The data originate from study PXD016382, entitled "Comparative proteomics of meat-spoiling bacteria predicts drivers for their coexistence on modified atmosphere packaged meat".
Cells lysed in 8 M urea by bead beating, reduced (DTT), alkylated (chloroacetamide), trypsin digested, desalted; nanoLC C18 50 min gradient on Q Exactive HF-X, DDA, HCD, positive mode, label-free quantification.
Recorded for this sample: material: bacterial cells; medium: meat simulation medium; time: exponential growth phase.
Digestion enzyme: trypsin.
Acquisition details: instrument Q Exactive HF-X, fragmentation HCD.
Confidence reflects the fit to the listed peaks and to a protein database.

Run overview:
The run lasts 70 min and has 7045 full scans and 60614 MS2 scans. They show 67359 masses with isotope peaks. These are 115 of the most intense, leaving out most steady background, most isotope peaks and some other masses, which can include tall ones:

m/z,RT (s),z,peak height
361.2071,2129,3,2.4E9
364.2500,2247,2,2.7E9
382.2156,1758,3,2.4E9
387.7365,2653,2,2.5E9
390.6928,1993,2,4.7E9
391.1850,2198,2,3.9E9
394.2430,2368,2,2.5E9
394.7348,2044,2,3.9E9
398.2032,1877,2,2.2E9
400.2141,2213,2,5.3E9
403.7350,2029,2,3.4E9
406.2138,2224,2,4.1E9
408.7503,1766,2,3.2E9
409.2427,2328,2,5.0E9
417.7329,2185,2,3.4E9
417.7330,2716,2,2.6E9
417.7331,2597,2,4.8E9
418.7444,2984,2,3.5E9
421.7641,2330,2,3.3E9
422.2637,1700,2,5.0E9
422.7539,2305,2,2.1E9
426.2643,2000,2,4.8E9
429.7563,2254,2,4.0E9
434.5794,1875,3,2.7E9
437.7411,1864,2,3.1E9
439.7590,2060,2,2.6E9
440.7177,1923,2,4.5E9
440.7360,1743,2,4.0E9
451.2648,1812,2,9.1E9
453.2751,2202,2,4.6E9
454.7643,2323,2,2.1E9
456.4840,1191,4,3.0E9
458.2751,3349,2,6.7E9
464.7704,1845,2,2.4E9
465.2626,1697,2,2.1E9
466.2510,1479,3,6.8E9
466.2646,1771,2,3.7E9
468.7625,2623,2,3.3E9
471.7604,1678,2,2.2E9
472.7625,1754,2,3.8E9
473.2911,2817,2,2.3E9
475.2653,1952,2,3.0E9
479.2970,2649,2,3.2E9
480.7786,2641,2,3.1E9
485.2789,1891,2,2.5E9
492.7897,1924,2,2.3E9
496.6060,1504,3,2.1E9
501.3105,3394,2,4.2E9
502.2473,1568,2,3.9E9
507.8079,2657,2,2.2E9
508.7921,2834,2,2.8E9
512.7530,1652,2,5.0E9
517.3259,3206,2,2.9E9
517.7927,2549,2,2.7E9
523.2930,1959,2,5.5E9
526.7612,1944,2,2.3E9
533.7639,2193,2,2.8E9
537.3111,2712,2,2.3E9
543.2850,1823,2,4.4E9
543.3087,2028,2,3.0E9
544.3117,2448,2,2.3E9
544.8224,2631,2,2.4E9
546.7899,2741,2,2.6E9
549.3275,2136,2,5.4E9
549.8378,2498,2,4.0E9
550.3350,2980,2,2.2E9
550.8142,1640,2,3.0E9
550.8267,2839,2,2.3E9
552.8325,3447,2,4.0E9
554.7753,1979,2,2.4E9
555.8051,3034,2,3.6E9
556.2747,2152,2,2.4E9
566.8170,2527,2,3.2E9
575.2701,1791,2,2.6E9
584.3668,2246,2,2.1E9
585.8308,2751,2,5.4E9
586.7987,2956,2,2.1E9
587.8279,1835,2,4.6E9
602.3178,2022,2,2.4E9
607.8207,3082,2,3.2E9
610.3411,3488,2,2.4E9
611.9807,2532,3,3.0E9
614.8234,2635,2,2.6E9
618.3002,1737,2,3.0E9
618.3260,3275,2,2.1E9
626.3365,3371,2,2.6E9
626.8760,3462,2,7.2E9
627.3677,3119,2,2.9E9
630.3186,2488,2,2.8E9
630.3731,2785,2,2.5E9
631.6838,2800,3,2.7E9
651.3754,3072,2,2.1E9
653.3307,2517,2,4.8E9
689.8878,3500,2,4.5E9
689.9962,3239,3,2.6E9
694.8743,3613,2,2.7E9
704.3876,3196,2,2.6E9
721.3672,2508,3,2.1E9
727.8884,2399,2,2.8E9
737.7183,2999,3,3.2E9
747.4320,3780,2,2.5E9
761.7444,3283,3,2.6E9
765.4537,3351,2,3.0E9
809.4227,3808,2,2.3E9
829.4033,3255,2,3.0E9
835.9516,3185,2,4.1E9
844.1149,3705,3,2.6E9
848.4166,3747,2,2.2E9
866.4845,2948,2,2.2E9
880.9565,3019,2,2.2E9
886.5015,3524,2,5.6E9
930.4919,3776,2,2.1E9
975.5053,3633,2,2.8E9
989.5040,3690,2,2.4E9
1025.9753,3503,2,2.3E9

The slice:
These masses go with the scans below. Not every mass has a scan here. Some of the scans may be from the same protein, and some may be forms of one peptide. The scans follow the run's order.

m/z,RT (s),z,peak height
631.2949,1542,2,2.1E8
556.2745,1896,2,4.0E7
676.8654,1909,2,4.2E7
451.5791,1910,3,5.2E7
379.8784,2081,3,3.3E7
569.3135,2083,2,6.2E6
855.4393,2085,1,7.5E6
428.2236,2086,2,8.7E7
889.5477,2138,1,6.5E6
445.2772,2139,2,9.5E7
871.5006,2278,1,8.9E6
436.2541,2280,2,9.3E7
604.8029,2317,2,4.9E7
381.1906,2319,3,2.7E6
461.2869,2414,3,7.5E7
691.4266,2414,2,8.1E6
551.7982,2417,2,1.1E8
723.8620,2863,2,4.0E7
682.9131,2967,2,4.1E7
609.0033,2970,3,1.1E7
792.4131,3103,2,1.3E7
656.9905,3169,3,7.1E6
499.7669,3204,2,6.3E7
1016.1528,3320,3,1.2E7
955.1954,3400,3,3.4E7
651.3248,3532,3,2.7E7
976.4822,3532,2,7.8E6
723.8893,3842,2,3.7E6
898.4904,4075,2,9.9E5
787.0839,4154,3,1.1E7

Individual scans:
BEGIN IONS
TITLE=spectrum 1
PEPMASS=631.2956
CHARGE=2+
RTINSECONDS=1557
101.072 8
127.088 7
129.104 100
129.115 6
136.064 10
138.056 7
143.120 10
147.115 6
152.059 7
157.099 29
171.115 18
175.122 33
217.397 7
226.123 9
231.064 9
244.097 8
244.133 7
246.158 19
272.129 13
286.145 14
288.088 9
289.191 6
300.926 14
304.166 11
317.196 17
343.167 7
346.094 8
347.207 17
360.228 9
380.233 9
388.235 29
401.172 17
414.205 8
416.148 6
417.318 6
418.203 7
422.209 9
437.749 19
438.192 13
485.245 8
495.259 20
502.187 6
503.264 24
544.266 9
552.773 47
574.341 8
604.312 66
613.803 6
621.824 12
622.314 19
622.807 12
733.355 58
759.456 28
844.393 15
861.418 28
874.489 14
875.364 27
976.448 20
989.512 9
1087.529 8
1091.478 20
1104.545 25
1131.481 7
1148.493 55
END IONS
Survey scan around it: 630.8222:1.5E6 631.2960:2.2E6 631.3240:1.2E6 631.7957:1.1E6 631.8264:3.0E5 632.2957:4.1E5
Fragment matches: 175.12 y1+; 246.16 y2+; 317.20 y3+; 388.24 y4+; 503.26 y5+; 604.31 y6+; 733.36 y7+; 861.42 y8+; 976.45 y9+; 1091.48 y10+; 1148.49 y11+; 171.12 b2+; 286.15 b3+; 401.17 b4+; 844.39 y8-NH3+; 422.21 y8-H2O++; 1131.48 y11-NH3+; 143.12 a2+; 231.06 internal-DD; 244.10 internal-DQ; 288.09 internal-GDD; 416.15 internal-GDDQ; 101.07 Q immonium; 129.12 R immonium
Call: IGDDQETDAAAR (prob. 99%)
Protein: DNA 3'-5' helicase (C122C_0276, A0A9Q3SV67)
Probably co-isolated: GVDDDKGNLTAR/2 at m/z 630.82, with 157.10 b2+; 272.13 b3+; 347.21 y3+; 502.19 b5+; 574.34 y5+; 759.46 y7+; 874.49 y8+; 989.51 y9+; 1104.55 y10+

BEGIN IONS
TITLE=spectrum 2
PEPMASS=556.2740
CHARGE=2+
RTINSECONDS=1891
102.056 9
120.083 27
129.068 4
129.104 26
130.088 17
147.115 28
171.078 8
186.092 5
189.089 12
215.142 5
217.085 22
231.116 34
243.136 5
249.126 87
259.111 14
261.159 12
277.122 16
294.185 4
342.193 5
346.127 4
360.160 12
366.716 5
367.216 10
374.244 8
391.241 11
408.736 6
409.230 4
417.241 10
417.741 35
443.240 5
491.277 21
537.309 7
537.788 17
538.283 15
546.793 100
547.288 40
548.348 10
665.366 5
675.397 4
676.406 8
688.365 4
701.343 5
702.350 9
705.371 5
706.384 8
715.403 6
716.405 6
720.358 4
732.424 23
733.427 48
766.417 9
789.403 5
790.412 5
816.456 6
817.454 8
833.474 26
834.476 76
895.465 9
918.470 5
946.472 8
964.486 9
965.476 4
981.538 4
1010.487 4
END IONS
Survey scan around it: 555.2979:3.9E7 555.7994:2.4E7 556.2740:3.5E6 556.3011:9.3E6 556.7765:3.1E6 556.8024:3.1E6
Fragment matches: 147.12 y1+; 261.16 y2+; 374.24 y3+; 537.31 y4+; 665.37 y5+; 766.42 y6+; 895.47 y7+; 1010.49 y8+; 217.09 b2+; 346.13 b3+; 129.10 y1-H2O+; 130.09 y1-NH3+; 189.09 a2+; 102.06 E immonium
Call: TDETQYLNK (prob. 90%)
Protein: DNA 3'-5' helicase (C122C_0276, A0A9Q3SV67)
Probably co-isolated: EFTGQRPFK/2 at m/z 555.30, with 277.12 b2+; 294.19 y2+; 391.24 y3+; 675.40 y5+; 732.42 y6+; 833.47 y7+

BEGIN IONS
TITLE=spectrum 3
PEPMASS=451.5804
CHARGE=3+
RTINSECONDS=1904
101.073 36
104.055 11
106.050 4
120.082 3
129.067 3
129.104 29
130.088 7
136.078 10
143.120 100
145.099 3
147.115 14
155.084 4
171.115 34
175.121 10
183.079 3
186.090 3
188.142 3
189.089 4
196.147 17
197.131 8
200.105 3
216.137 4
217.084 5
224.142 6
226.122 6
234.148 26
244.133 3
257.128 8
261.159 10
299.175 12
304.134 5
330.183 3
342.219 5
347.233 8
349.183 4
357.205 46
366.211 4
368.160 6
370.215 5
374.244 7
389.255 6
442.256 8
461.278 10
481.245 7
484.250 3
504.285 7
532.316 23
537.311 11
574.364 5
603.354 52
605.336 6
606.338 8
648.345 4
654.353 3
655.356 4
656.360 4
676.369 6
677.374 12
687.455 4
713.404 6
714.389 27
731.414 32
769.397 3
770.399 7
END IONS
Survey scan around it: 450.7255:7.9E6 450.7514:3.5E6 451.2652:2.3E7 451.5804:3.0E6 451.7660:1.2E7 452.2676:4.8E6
Compared with scan 2, the neutral mass is about 241.19 Da heavier. The peaks in common include scan 2's y1+, y2+, y3+ and y4+.
Fragment matches: 147.12 y1+; 261.16 y2+; 374.24 y3+; 537.31 y4+; 129.10 y1-H2O+; 130.09 y1-NH3+; 244.13 y2-NH3+; 648.35 y5-NH3+; 136.08 Y immonium
Call: IKTDETQYLNK (prob. 90%)
Protein: DNA 3'-5' helicase (C122C_0276, A0A9Q3SV67)

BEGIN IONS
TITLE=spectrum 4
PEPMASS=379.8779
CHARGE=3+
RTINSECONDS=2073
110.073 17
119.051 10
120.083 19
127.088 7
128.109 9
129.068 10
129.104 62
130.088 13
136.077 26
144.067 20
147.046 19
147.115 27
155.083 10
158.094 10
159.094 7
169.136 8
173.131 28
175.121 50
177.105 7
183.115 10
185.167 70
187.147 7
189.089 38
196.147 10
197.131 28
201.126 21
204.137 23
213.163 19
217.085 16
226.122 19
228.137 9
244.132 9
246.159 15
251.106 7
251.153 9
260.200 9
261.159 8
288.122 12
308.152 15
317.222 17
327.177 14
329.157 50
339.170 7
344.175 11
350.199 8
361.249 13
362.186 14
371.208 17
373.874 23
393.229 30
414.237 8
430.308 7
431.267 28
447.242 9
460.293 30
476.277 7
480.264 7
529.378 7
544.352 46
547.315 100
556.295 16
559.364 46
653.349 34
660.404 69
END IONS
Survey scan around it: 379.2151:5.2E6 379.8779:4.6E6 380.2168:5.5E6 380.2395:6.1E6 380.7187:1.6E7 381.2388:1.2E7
Fragment matches: 175.12 y1+; 246.16 y2+; 393.23 y3+; 556.30 y4+; 653.35 y5+; 327.18 y5++; 158.09 y1-NH3+; 339.17 b3-H2O+; 373.87 prec-H2O+++; 120.08 F immonium; 136.08 Y immonium
Call: QIDKPYFAR (prob. 99%)
Protein: DNA 3'-5' helicase (C122C_0276, A0A9Q3SV67)

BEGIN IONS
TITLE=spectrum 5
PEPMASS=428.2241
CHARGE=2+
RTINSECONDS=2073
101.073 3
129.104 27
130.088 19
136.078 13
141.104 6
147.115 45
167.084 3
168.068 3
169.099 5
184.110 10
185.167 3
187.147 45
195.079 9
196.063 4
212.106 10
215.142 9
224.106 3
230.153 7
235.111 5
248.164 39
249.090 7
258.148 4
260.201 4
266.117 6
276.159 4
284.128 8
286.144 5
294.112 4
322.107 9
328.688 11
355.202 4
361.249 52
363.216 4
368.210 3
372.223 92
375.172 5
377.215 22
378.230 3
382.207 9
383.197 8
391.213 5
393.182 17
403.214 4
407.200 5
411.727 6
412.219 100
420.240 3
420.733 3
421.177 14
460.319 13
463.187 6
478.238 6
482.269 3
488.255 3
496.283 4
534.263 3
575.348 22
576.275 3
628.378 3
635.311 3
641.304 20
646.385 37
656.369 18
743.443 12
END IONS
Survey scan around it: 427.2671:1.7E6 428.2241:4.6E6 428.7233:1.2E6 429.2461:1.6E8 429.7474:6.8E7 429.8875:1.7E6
Fragment matches: 147.12 y1+; 276.16 y2+; 407.20 y3+; 478.24 y4+; 641.30 y5+; 215.14 b2+; 129.10 y1-H2O+; 130.09 y1-NH3+; 258.15 y2-H2O+; 187.15 a2+; 136.08 Y immonium
Call: TLYAMEK (prob. 85%)
Protein: DNA 3'-5' helicase (C122C_0276, A0A9Q3SV67)

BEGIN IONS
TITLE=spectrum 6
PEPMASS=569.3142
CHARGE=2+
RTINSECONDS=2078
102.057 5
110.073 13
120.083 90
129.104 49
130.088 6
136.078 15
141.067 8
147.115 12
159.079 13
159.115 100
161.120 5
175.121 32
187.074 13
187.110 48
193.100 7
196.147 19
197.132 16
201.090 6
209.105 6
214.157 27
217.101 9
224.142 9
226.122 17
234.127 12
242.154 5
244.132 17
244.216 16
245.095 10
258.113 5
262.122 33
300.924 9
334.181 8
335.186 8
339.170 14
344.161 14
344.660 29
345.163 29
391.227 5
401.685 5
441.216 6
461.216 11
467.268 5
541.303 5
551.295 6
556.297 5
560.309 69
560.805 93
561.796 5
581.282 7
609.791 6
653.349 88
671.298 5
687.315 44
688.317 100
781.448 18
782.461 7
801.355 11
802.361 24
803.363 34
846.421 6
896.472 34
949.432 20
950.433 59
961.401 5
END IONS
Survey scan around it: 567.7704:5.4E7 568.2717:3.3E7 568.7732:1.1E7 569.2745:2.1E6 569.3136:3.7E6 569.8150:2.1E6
The same neutral mass as scan 4, in a different charge state and at about the same time. Recurring here: that scan's y1+, y4+ and y5+.
Fragment matches: 175.12 y1+; 556.30 y4+; 653.35 y5+; 781.45 y6+; 391.23 y6++; 896.47 y7+; 242.15 b2+; 224.14 b2-H2O+; 339.17 b3-H2O+; 467.27 b4-H2O+; 214.16 a2+; 560.31 prec-H2O++; 560.81 prec-NH3++; 120.08 F immonium; 136.08 Y immonium
Call: QIDKPYFAR (prob. 99%)
Protein: DNA 3'-5' helicase (C122C_0276, A0A9Q3SV67)

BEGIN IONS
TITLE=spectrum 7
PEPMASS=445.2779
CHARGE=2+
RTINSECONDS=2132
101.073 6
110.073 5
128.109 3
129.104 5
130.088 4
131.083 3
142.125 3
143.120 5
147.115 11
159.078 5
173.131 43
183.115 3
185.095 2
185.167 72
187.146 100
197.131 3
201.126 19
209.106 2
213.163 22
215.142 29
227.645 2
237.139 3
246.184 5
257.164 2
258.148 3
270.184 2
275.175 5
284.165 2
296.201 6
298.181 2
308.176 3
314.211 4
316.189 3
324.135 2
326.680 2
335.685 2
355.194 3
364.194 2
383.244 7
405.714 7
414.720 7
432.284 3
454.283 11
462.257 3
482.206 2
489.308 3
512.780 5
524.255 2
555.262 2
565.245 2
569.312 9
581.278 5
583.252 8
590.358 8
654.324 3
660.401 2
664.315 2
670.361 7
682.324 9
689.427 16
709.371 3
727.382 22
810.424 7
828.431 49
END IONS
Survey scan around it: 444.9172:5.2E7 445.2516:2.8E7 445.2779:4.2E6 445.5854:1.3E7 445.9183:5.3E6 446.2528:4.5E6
Fragment matches: 147.12 y1+; 275.18 y2+; 489.31 y4+; 590.36 y5+; 689.43 y6+; 201.13 b2+; 129.10 y1-H2O+; 130.09 y1-NH3+; 257.16 y2-H2O+; 258.15 y2-NH3+; 183.12 b2-H2O+; 173.13 a2+; 101.07 Q immonium
Call: SIVTTIQK (prob. 98%)
Protein: DNA 3'-5' helicase (C122C_0276, A0A9Q3SV67)

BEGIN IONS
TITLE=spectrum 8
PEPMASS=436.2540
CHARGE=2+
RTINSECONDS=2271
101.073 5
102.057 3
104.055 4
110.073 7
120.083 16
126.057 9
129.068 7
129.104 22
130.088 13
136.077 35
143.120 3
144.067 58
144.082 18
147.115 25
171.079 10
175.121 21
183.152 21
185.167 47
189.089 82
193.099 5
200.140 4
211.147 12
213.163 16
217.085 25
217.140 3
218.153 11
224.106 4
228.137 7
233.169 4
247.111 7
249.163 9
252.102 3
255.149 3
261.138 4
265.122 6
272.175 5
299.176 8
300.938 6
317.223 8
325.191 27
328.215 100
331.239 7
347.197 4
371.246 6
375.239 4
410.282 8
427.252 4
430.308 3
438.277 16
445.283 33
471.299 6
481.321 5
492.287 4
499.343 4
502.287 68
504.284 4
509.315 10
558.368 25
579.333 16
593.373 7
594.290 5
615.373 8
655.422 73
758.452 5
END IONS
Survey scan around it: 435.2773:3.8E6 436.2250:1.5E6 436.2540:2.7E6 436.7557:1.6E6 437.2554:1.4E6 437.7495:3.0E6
Fragment matches: 147.12 y1+; 218.15 y2+; 331.24 y3+; 445.28 y4+; 558.37 y5+; 655.42 y6+; 328.22 y6++; 217.09 b2+; 129.10 y1-H2O+; 130.09 y1-NH3+; 200.14 y2-H2O+; 189.09 a2+; 427.25 prec-H2O++; 299.18 internal-NLA; 325.19 internal-PIN; 438.28 internal-PINL; 509.32 internal-PINLA
Call: DTPINLAK (prob. 99%)
Protein: DNA 3'-5' helicase (C122C_0276, A0A9Q3SV67)

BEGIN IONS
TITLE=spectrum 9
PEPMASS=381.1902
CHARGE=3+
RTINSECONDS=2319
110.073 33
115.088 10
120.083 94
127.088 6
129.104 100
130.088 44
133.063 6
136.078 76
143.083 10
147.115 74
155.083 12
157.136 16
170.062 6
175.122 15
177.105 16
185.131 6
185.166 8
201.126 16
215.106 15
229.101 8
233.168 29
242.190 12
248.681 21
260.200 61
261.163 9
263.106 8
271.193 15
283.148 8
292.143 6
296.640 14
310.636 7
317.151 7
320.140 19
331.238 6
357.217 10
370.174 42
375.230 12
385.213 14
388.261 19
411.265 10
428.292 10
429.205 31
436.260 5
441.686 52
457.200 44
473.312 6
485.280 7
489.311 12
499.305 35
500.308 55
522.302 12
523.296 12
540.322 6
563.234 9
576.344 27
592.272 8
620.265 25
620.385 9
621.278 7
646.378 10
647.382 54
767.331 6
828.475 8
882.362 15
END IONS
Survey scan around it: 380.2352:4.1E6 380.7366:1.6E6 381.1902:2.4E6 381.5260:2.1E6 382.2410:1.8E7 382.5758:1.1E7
Fragment matches: 147.12 y1+; 260.20 y2+; 375.23 y3+; 522.30 y4+; 320.14 b3+; 457.20 b4+; 229.10 b4++; 620.27 b5+; 310.64 b5++; 767.33 b6+; 882.36 b7+; 441.69 b7++; 129.10 y1-H2O+; 130.09 y1-NH3+; 242.19 y2-H2O+; 357.22 y3-H2O+; 155.08 a2+; 292.14 a3+; 429.21 a4+; 592.27 a5+; 263.11 internal-FD; 563.23 internal-HYFD; 110.07 H immonium; 120.08 F immonium; 136.08 Y immonium
Call: [-17.0265]-QAHHYFDLK (prob. 99%)
Protein: DNA 3'-5' helicase (C122C_0276, A0A9Q3SV67)

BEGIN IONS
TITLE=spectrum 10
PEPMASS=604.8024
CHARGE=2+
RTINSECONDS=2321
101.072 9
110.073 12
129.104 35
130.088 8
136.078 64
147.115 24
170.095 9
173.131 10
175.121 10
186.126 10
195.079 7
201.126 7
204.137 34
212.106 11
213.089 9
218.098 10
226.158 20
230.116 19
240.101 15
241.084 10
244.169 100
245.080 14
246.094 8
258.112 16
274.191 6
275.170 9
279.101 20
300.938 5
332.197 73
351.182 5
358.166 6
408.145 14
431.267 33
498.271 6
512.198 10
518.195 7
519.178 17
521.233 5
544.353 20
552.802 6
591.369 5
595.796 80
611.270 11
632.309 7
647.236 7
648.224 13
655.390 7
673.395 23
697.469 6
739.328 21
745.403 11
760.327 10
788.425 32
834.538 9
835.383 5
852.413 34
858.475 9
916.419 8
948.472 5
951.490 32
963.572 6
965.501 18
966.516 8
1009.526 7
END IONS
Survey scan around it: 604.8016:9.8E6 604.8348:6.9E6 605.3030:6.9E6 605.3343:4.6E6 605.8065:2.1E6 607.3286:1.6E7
Fragment matches: 147.12 y1+; 204.14 y2+; 332.20 y4+; 431.27 y5+; 544.35 y6+; 673.40 y7+; 788.43 y8+; 951.49 y9+; 258.11 b2+; 129.10 y1-H2O+; 130.09 y1-NH3+; 186.13 y2-H2O+; 655.39 y7-H2O+; 240.10 b2-H2O+; 241.08 b2-NH3+; 518.20 b4-H2O+; 519.18 b4-NH3+; 647.24 b5-H2O+; 648.22 b5-NH3+; 760.33 b6-H2O+; 916.42 b8-H2O+; 101.07 a1+; 230.12 a2+; 595.80 prec-H2O++; 245.08 internal-DE; 279.10 internal-YD; 358.17 internal-DEL; 408.15 internal-EYD; 521.23 internal-YDEL; 136.08 Y immonium
Call: QEYDELVGAGK (prob. 99%)
Protein: DNA 3'-5' helicase (C122C_0276, A0A9Q3SV67)
Probably co-isolated: NMEHVQIIPK/2 at m/z 604.83, with 244.17 y2+; 246.09 b2+; 512.20 b4+; 611.27 b5+; 697.47 y6+; 739.33 b6+; 852.41 b7+; 963.57 y8+; 965.50 b8+

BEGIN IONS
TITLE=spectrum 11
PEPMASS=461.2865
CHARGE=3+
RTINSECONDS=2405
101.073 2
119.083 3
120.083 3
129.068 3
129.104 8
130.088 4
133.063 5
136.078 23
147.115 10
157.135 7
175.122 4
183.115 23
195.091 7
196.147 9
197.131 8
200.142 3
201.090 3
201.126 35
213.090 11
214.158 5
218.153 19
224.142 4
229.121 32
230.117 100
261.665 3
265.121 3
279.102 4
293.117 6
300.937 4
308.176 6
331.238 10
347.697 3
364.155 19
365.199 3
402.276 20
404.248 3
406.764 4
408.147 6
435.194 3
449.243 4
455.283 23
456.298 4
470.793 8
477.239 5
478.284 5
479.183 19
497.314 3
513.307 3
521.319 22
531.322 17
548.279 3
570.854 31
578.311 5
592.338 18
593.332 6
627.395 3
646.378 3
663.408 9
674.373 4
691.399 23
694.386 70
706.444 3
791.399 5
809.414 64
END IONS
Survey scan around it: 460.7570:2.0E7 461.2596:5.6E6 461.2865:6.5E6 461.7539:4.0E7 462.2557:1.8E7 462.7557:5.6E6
Fragment matches: 175.12 y1+; 456.30 y4+; 406.76 y7++; 470.79 y8++; 521.32 y9++; 570.85 y10++; 627.40 y11++; 224.14 b2-H2O+; 101.07 a1+; 214.16 a2+; 455.28 prec-H2O+++
Call: QIVTQSLRPLAR (prob. 90%)
Protein: DNA 3'-5' helicase (C122C_0276, A0A9Q3SV67)

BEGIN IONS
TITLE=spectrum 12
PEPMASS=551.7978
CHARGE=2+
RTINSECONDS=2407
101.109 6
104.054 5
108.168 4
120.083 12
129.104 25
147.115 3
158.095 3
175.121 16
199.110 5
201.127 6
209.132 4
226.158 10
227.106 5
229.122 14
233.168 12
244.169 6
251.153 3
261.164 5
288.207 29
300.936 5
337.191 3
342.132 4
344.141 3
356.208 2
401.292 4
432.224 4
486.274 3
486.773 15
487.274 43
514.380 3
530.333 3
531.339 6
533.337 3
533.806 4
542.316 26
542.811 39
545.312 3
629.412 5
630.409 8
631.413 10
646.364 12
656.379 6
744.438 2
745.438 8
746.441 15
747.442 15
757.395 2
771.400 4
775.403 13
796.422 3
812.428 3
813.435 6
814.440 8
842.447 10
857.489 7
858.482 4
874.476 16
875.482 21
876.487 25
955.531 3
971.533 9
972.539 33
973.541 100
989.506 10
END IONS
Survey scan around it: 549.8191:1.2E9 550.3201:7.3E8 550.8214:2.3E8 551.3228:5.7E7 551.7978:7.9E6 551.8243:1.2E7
Fragment matches: 175.12 y1+; 432.22 y3+; 545.31 y4+; 646.36 y5+; 775.40 y6+; 874.48 y7+; 989.51 y8+; 229.12 b2+; 158.10 y1-NH3+; 757.40 y6-H2O+; 201.13 a2+
Call: IDVETLQER (prob. 90%)
Protein: DNA 3'-5' helicase (C122C_0276, A0A9Q3SV67)

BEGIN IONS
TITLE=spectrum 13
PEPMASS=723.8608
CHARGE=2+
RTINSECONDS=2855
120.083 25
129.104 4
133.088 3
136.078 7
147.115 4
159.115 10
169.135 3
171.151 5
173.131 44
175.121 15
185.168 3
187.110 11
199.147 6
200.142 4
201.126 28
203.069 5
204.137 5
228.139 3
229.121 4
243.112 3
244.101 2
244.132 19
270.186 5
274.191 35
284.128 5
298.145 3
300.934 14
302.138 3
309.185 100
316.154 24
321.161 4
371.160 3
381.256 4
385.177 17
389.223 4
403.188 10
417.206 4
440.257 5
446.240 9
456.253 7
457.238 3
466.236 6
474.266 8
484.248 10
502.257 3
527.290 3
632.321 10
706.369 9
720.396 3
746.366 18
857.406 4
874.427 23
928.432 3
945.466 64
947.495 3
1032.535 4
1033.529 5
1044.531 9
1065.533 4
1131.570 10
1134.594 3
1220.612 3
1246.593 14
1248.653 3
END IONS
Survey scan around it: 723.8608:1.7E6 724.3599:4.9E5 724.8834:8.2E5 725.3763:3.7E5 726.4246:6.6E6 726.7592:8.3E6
Fragment matches: 175.12 y1+; 274.19 y2+; 389.22 y3+; 446.24 y4+; 632.32 y5+; 746.37 y6+; 874.43 y7+; 945.47 y8+; 1044.53 y9+; 1131.57 y10+; 1246.59 y11+; 201.13 b2+; 316.15 b3+; 403.19 b4+; 502.26 b5+; 857.41 y7-NH3+; 928.43 y8-NH3+; 298.15 b3-H2O+; 385.18 b4-H2O+; 484.25 b5-H2O+; 173.13 a2+; 159.12 internal-SV-CO; 187.11 internal-SV; 203.07 internal-DS; 229.12 internal-LD; 243.11 internal-QN; 284.13 internal-DSV-H2O; 302.14 internal-DSV
Call: SLDSVAQNWGDVR (prob. 99%)
Protein: DNA 3'-5' helicase (C122C_0276, A0A9Q3SV67)

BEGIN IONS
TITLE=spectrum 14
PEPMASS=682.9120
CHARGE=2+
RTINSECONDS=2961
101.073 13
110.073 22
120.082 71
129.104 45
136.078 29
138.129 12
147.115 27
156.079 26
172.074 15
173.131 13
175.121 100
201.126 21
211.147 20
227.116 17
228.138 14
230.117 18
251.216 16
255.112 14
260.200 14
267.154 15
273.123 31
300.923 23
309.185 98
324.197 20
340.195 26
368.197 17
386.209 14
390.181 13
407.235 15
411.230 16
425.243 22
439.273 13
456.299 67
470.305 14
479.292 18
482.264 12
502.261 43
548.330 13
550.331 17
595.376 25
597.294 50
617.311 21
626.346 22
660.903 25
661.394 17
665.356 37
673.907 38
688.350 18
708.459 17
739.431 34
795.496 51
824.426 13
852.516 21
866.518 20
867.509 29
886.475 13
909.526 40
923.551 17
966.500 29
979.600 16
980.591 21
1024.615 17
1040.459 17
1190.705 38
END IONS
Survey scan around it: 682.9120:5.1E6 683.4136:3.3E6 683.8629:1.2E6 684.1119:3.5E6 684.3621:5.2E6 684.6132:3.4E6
Fragment matches: 175.12 y1+; 456.30 y4+; 324.20 b3+; 425.24 b4+; 909.53 b8+; 1190.71 b11+; 439.27 y4-NH3+; 595.38 y5-NH3+; 708.46 y6-NH3+; 795.50 y7-NH3+; 923.55 y8-NH3+; 407.24 b4-H2O+; 673.91 prec-H2O++; 101.07 Q immonium
Call: [-17.0265]-QIVTQSLRPLAR (prob. 90%)
Protein: DNA 3'-5' helicase (C122C_0276, A0A9Q3SV67)

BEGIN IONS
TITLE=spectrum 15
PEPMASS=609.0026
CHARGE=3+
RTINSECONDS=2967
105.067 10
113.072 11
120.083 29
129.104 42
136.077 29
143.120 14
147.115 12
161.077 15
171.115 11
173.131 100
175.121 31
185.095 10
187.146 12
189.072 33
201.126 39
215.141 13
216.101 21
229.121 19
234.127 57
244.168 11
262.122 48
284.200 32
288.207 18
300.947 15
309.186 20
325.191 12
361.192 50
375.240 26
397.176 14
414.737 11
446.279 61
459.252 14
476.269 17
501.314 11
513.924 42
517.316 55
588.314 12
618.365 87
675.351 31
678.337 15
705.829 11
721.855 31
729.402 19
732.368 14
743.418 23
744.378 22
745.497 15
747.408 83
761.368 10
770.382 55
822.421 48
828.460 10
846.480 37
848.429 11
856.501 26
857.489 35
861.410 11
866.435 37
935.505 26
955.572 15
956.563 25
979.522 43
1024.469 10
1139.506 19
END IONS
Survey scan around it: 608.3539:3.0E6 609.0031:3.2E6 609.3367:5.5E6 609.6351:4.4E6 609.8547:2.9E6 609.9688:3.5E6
Fragment matches: 175.12 y1+; 288.21 y2+; 375.24 y3+; 446.28 y4+; 517.32 y5+; 618.37 y6+; 747.41 y7+; 846.48 y8+; 866.44 b8+; 979.52 b9+; 729.40 y7-H2O+; 828.46 y8-H2O+; 414.74 y8-H2O++; 848.43 b8-H2O+; 136.08 Y immonium
Call: LKTDTYSGIVETAASIR (prob. 98%)
Protein: DNA 3'-5' helicase (C122C_0276, A0A9Q3SV67)
Probably co-isolated: LGILFSGQGAQK/2 at m/z 609.85, with 147.12 y1+; 171.12 b2+; 284.20 b3+; 588.31 y6+; 675.35 y7+; 822.42 y8+; 935.51 y9+

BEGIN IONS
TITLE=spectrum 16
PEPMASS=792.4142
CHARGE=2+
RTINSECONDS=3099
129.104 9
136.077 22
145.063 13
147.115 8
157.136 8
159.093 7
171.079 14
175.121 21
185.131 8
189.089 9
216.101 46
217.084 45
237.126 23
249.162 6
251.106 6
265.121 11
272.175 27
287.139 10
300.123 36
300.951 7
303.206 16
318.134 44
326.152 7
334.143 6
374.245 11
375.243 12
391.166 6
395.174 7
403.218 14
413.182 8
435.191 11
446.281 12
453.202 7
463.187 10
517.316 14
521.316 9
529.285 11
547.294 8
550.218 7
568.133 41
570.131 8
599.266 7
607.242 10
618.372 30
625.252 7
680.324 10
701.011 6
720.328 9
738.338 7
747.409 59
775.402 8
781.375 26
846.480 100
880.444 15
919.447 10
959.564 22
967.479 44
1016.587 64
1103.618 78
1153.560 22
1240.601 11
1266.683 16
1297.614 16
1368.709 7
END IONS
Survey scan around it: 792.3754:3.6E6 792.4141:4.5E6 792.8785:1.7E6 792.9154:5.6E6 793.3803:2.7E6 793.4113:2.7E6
Relative to scan 15, the neutral mass is about 241.17 Da lighter. Recurring here: that scan's y1+, y3+, y4+, y5+, y7+ and y8+. Shifted by that mass: that scan's b8+ to 625.25 (b6+ here), b9+ to 738.34 (b7+ here).
Fragment matches: 175.12 y1+; 375.24 y3+; 446.28 y4+; 517.32 y5+; 747.41 y7+; 846.48 y8+; 959.56 y9+; 1016.59 y10+; 1103.62 y11+; 1266.68 y12+; 217.08 b2+; 318.13 b3+; 625.25 b6+; 738.34 b7+; 300.12 b3-H2O+; 463.19 b4-H2O+; 550.22 b5-H2O+; 607.24 b6-H2O+; 720.33 b7-H2O+; 189.09 a2+; 237.13 internal-TY-CO; 251.11 internal-YS; 265.12 internal-TY; 136.08 Y immonium
Call: TDTYSGIVETAASIR (prob. 90%)
Protein: DNA 3'-5' helicase (C122C_0276, A0A9Q3SV67)
Probably co-isolated: SGAAGSWSVTNYMPR/2 at m/z 792.38, with 145.06 b2+; 216.10 b3+; 272.18 y2+; 287.14 b4+; 403.22 y3+; 680.32 y5+; 781.38 y6+; 880.44 y7+; 967.48 y8+; 1153.56 y9+; 1240.60 y10+; 1297.61 y11+

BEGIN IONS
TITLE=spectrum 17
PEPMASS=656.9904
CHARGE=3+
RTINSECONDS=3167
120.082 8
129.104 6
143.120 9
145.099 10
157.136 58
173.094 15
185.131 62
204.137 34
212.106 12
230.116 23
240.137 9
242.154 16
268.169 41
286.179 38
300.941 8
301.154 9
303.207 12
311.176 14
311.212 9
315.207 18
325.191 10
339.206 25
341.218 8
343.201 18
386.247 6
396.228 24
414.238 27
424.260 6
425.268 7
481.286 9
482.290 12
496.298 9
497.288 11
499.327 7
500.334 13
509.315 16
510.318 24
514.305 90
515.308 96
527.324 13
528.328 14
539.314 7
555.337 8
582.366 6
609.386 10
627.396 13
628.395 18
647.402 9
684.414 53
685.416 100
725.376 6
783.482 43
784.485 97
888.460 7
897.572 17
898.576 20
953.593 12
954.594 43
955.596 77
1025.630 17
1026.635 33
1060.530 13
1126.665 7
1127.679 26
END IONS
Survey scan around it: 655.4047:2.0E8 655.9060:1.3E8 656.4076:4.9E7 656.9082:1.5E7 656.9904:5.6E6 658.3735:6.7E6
Fragment matches: 539.31 y4+; 725.38 y6+; 1060.53 y9+; 240.14 b3-H2O+; 311.18 b4-H2O+; 120.08 F immonium
Call: GSLAM[+15.9949]FDAVTAYADHLNR isolated at M+1 (prob. 40%)
Protein: DNA 3'-5' helicase (C122C_0276, A0A9Q3SV67), if the peptide is right

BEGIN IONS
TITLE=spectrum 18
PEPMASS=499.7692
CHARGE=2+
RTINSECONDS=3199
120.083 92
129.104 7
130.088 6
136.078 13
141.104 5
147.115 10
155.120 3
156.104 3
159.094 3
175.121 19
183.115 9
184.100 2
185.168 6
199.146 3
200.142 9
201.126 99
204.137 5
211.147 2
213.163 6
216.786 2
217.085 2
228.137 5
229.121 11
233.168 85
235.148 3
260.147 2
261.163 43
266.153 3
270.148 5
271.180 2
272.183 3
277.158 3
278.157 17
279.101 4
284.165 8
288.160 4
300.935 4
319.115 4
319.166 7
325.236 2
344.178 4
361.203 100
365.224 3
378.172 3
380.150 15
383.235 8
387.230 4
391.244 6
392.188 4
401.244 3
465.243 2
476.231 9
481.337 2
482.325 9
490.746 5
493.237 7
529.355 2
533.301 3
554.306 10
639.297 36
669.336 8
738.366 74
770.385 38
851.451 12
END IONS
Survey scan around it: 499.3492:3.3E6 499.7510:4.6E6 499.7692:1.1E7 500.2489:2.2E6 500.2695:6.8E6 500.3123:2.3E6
Fragment matches: 175.12 y1+; 361.20 y2+; 476.23 y3+; 639.30 y4+; 738.37 y5+; 851.45 y6+; 261.16 b2+; 344.18 y2-NH3+; 233.17 a2+; 185.17 internal-LV-CO; 213.16 internal-LV; 279.10 internal-YD; 378.17 internal-VYD; 120.08 F immonium; 136.08 Y immonium; 159.09 W immonium
Call: FLVYDWR (prob. 90%)
Protein: DNA 3'-5' helicase (C122C_0276, A0A9Q3SV67)

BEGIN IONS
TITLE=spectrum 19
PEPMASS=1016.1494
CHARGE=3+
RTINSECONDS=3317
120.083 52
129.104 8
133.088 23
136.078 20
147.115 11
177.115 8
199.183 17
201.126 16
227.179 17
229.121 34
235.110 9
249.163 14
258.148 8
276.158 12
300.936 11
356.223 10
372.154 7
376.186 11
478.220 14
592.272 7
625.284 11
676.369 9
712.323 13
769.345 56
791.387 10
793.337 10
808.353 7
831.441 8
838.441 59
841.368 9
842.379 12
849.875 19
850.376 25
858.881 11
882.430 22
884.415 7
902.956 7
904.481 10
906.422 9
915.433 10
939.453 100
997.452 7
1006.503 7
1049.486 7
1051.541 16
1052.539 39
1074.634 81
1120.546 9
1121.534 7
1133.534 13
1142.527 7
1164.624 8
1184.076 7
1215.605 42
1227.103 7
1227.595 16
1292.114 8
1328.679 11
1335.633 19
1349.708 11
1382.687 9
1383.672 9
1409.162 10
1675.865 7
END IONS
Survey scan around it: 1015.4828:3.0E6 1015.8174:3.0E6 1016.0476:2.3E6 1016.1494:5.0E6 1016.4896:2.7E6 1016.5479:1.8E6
Fragment matches: 147.12 y1+; 276.16 y2+; 478.22 y4+; 625.28 y5+; 712.32 y6+; 769.35 y7+; 882.43 y8+; 939.45 y9+; 1052.54 y10+; 1215.61 y11+; 1328.68 y12+; 1133.53 y20++; 1184.08 y21++; 1227.60 y22++; 1292.11 y23++; 1335.63 y24++; 1409.16 y25++; 229.12 b2+; 376.19 b3+; 592.27 b5+; 997.45 b17++; 129.10 y1-H2O+; 258.15 y2-H2O+; 850.38 b15-H2O++; 201.13 a2+; 235.11 internal-FS; 120.08 F immonium; 136.08 Y immonium
Call: IDFSESTSQHPEQ[+0.9840]ETIYIGLGSFSDEK isolated at M+1 (prob. 45%); or IDFSESTSQ[+0.9840]HPEQETIYIGLGSFSDEK isolated at M+1 (prob. 45%)
Protein: DNA 3'-5' helicase (C122C_0276, A0A9Q3SV67)

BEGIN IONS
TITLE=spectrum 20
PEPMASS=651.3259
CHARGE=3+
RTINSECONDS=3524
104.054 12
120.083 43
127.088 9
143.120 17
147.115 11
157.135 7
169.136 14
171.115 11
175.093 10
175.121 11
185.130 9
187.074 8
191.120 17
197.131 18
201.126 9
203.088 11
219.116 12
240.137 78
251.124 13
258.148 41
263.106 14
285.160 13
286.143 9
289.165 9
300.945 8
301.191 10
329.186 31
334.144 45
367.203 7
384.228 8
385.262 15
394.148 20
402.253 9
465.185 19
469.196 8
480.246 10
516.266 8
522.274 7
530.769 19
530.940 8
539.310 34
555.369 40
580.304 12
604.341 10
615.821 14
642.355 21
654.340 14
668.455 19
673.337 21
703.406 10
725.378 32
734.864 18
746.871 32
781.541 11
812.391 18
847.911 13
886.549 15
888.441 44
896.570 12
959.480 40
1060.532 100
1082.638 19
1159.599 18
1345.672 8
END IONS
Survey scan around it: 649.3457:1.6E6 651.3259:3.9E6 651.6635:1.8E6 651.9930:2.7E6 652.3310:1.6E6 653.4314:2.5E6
Fragment matches: 175.12 y1+; 289.17 y2+; 402.25 y3+; 539.31 y4+; 654.34 y5+; 725.38 y6+; 888.44 y7+; 959.48 y8+; 480.25 y8++; 1060.53 y9+; 530.77 y9++; 1159.60 y10+; 580.30 y10++; 615.82 y11++; 1345.67 y12+; 673.34 y12++; 746.87 y13++; 812.39 y14++; 847.91 y15++; 258.15 b3+; 329.19 b4+; 240.14 b3-H2O+; 301.19 a4+; 143.12 internal-AV-CO; 157.14 internal-LA-CO; 171.12 internal-AV; 175.09 internal-AM-CO; 185.13 internal-LA; 187.07 internal-DA; 201.13 internal-SL; 203.09 internal-AM; 263.11 internal-FD; 286.14 internal-DAV; 334.14 internal-FDA; 394.15 internal-MFD; 465.19 internal-AMFD; 104.05 M immonium; 120.08 F immonium
Call: GSLAMFDAVTAYADHLNR (prob. 99%)
Protein: DNA 3'-5' helicase (C122C_0276, A0A9Q3SV67)

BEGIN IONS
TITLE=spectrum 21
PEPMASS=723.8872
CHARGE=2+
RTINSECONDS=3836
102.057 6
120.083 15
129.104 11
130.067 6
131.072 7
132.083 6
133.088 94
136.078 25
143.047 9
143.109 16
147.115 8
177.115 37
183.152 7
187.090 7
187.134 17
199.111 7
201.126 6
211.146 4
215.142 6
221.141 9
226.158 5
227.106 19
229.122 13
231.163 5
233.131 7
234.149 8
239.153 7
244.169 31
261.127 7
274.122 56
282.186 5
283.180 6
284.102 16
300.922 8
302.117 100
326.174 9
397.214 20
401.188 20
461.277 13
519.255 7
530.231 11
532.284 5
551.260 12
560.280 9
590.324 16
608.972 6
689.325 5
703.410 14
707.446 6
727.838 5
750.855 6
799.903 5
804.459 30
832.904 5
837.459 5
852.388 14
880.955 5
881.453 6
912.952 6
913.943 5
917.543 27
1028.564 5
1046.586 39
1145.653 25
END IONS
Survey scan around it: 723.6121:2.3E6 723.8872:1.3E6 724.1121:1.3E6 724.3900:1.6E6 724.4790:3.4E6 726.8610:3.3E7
Fragment matches: 147.12 y1+; 234.15 y2+; 461.28 y4+; 590.32 y5+; 703.41 y6+; 804.46 y7+; 917.54 y8+; 1046.59 y9+; 1145.65 y10+; 302.12 b2+; 401.19 b3+; 530.23 b4+; 129.10 y1-H2O+; 274.12 a2+; 201.13 internal-LS; 215.14 internal-LT; 229.12 internal-VE; 102.06 E immonium
Call: DWVELTIENLSK (prob. 99%)
Protein: DNA 3'-5' helicase (C122C_0276, A0A9Q3SV67)

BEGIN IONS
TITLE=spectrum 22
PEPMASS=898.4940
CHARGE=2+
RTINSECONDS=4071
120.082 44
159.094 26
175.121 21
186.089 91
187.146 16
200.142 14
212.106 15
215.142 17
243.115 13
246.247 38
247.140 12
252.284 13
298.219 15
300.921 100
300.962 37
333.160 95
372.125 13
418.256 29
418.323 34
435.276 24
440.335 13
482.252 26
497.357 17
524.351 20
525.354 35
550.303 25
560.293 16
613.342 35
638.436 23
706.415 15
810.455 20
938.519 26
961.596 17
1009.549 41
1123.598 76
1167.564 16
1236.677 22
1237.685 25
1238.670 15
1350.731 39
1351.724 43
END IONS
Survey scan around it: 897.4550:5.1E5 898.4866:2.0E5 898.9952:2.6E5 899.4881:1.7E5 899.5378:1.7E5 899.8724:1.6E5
Fragment matches: 175.12 y1+; 435.28 y3+; 550.30 y4+; 810.46 y6+; 938.52 y7+; 1009.55 y8+; 1123.60 y9+; 1236.68 y10+; 1350.73 y11+; 186.09 b2+; 333.16 b3+; 560.29 b5+; 120.08 F immonium; 1237.69 y10+ isotope; 1351.72 y11+ isotope
Call: ANFLNINAQFIDFLR (prob. 99%)
Protein: DNA 3'-5' helicase (C122C_0276, A0A9Q3SV67)

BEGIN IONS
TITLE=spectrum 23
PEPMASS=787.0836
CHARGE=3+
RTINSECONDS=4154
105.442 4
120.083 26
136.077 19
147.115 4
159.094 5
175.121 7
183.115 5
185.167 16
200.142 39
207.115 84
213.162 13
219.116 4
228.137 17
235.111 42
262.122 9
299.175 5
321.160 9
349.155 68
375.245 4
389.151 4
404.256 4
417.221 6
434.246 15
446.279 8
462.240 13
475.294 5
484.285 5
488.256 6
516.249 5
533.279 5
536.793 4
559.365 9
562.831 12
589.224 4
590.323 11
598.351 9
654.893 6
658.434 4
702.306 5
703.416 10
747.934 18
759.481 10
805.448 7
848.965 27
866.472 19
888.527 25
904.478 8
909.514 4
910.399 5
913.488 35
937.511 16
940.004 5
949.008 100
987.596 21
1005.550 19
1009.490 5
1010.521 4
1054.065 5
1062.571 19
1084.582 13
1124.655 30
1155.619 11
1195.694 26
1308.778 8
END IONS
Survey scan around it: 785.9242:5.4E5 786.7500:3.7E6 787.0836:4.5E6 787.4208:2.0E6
Fragment matches: 175.12 y1+; 446.28 y4+; 559.37 y5+; 658.43 y6+; 759.48 y7+; 888.53 y8+; 987.60 y9+; 1124.66 y10+; 562.83 y10++; 1195.69 y11+; 598.35 y11++; 1308.78 y12+; 654.89 y12++; 747.93 y13++; 805.45 y14++; 848.97 y15++; 913.49 y16++; 949.01 y17++; 1005.55 y18++; 1062.57 y19++; 235.11 b2+; 349.16 b3+; 462.24 b4+; 533.28 b5+; 904.48 y16-H2O++; 940.00 y17-H2O++; 1054.07 y19-NH3++; 516.25 b5-NH3+; 207.12 a2+; 321.16 a3+; 434.25 a4+; 185.17 internal-VI-CO; 200.14 internal-NI-CO; 213.16 internal-VI; 228.14 internal-NI; 262.12 internal-FN; 299.18 internal-NIA; 389.15 internal-SDW; 120.08 F immonium; 159.09 W immonium
Call: SFNIAESDWLAHVETVIASLR isolated at M+1 (prob. 99%)
Protein: DNA 3'-5' helicase (C122C_0276, A0A9Q3SV67)

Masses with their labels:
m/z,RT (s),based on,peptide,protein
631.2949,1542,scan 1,IGDDQETDAAAR,DNA 3'-5' helicase (A0A9Q3SV67)
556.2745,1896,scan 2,TDETQYLNK,DNA 3'-5' helicase (A0A9Q3SV67)
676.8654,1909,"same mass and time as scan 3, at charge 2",IKTDETQYLNK,DNA 3'-5' helicase (A0A9Q3SV67)
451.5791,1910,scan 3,IKTDETQYLNK,DNA 3'-5' helicase (A0A9Q3SV67)
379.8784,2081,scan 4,QIDKPYFAR,DNA 3'-5' helicase (A0A9Q3SV67)
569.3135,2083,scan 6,QIDKPYFAR,DNA 3'-5' helicase (A0A9Q3SV67)
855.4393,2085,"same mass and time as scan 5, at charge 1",TLYAMEK,DNA 3'-5' helicase (A0A9Q3SV67)
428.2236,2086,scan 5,TLYAMEK,DNA 3'-5' helicase (A0A9Q3SV67)
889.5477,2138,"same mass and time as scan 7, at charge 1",SIVTTIQK,DNA 3'-5' helicase (A0A9Q3SV67)
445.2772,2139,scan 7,SIVTTIQK,DNA 3'-5' helicase (A0A9Q3SV67)
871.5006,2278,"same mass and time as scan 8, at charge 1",DTPINLAK,DNA 3'-5' helicase (A0A9Q3SV67)
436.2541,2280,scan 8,DTPINLAK,DNA 3'-5' helicase (A0A9Q3SV67)
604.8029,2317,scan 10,QEYDELVGAGK,DNA 3'-5' helicase (A0A9Q3SV67)
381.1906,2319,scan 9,[-17.0265]-QAHHYFDLK,DNA 3'-5' helicase (A0A9Q3SV67)
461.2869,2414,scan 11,QIVTQSLRPLAR,DNA 3'-5' helicase (A0A9Q3SV67)
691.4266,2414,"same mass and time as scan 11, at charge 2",QIVTQSLRPLAR,DNA 3'-5' helicase (A0A9Q3SV67)
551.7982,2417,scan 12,IDVETLQER,DNA 3'-5' helicase (A0A9Q3SV67)
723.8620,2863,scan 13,SLDSVAQNWGDVR,DNA 3'-5' helicase (A0A9Q3SV67)
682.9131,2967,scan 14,[-17.0265]-QIVTQSLRPLAR,DNA 3'-5' helicase (A0A9Q3SV67)
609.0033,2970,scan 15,LKTDTYSGIVETAASIR,DNA 3'-5' helicase (A0A9Q3SV67)
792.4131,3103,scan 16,TDTYSGIVETAASIR,DNA 3'-5' helicase (A0A9Q3SV67)
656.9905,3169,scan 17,GSLAM[+15.9949]FDAVTAYADHLNR isolated at M+1 (only a guess),"DNA 3'-5' helicase (A0A9Q3SV67), if the peptide is right"
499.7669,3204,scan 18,FLVYDWR,DNA 3'-5' helicase (A0A9Q3SV67)
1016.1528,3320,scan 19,IDFSESTSQHPEQ[+0.9840]ETIYIGLGSFSDEK isolated at M+1 (uncertain),DNA 3'-5' helicase (A0A9Q3SV67)
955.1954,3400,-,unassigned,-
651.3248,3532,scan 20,GSLAMFDAVTAYADHLNR,DNA 3'-5' helicase (A0A9Q3SV67)
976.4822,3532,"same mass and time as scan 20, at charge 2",GSLAMFDAVTAYADHLNR,DNA 3'-5' helicase (A0A9Q3SV67)
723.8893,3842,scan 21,DWVELTIENLSK,DNA 3'-5' helicase (A0A9Q3SV67)
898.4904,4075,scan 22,ANFLNINAQFIDFLR,DNA 3'-5' helicase (A0A9Q3SV67)
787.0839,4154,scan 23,SFNIAESDWLAHVETVIASLR isolated at M+1,DNA 3'-5' helicase (A0A9Q3SV67)

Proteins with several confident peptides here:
- Scans 1, 2, 3, 4, 5, 6, 7, 8, 9, 10, 11, 12, 13, 14, 15, 16, 18, 19, 20, 21, 22 and 23: 20 peptides of DNA 3'-5' helicase (C122C_0276, A0A9Q3SV67). These scans cover residues 5-22, 37-66, 92-127, 130-136, 206-213, 302-310, 317-342, 402-424, 427-438, 466-477 and 482-526 of its 789 residues. Scan 17 may belong here too.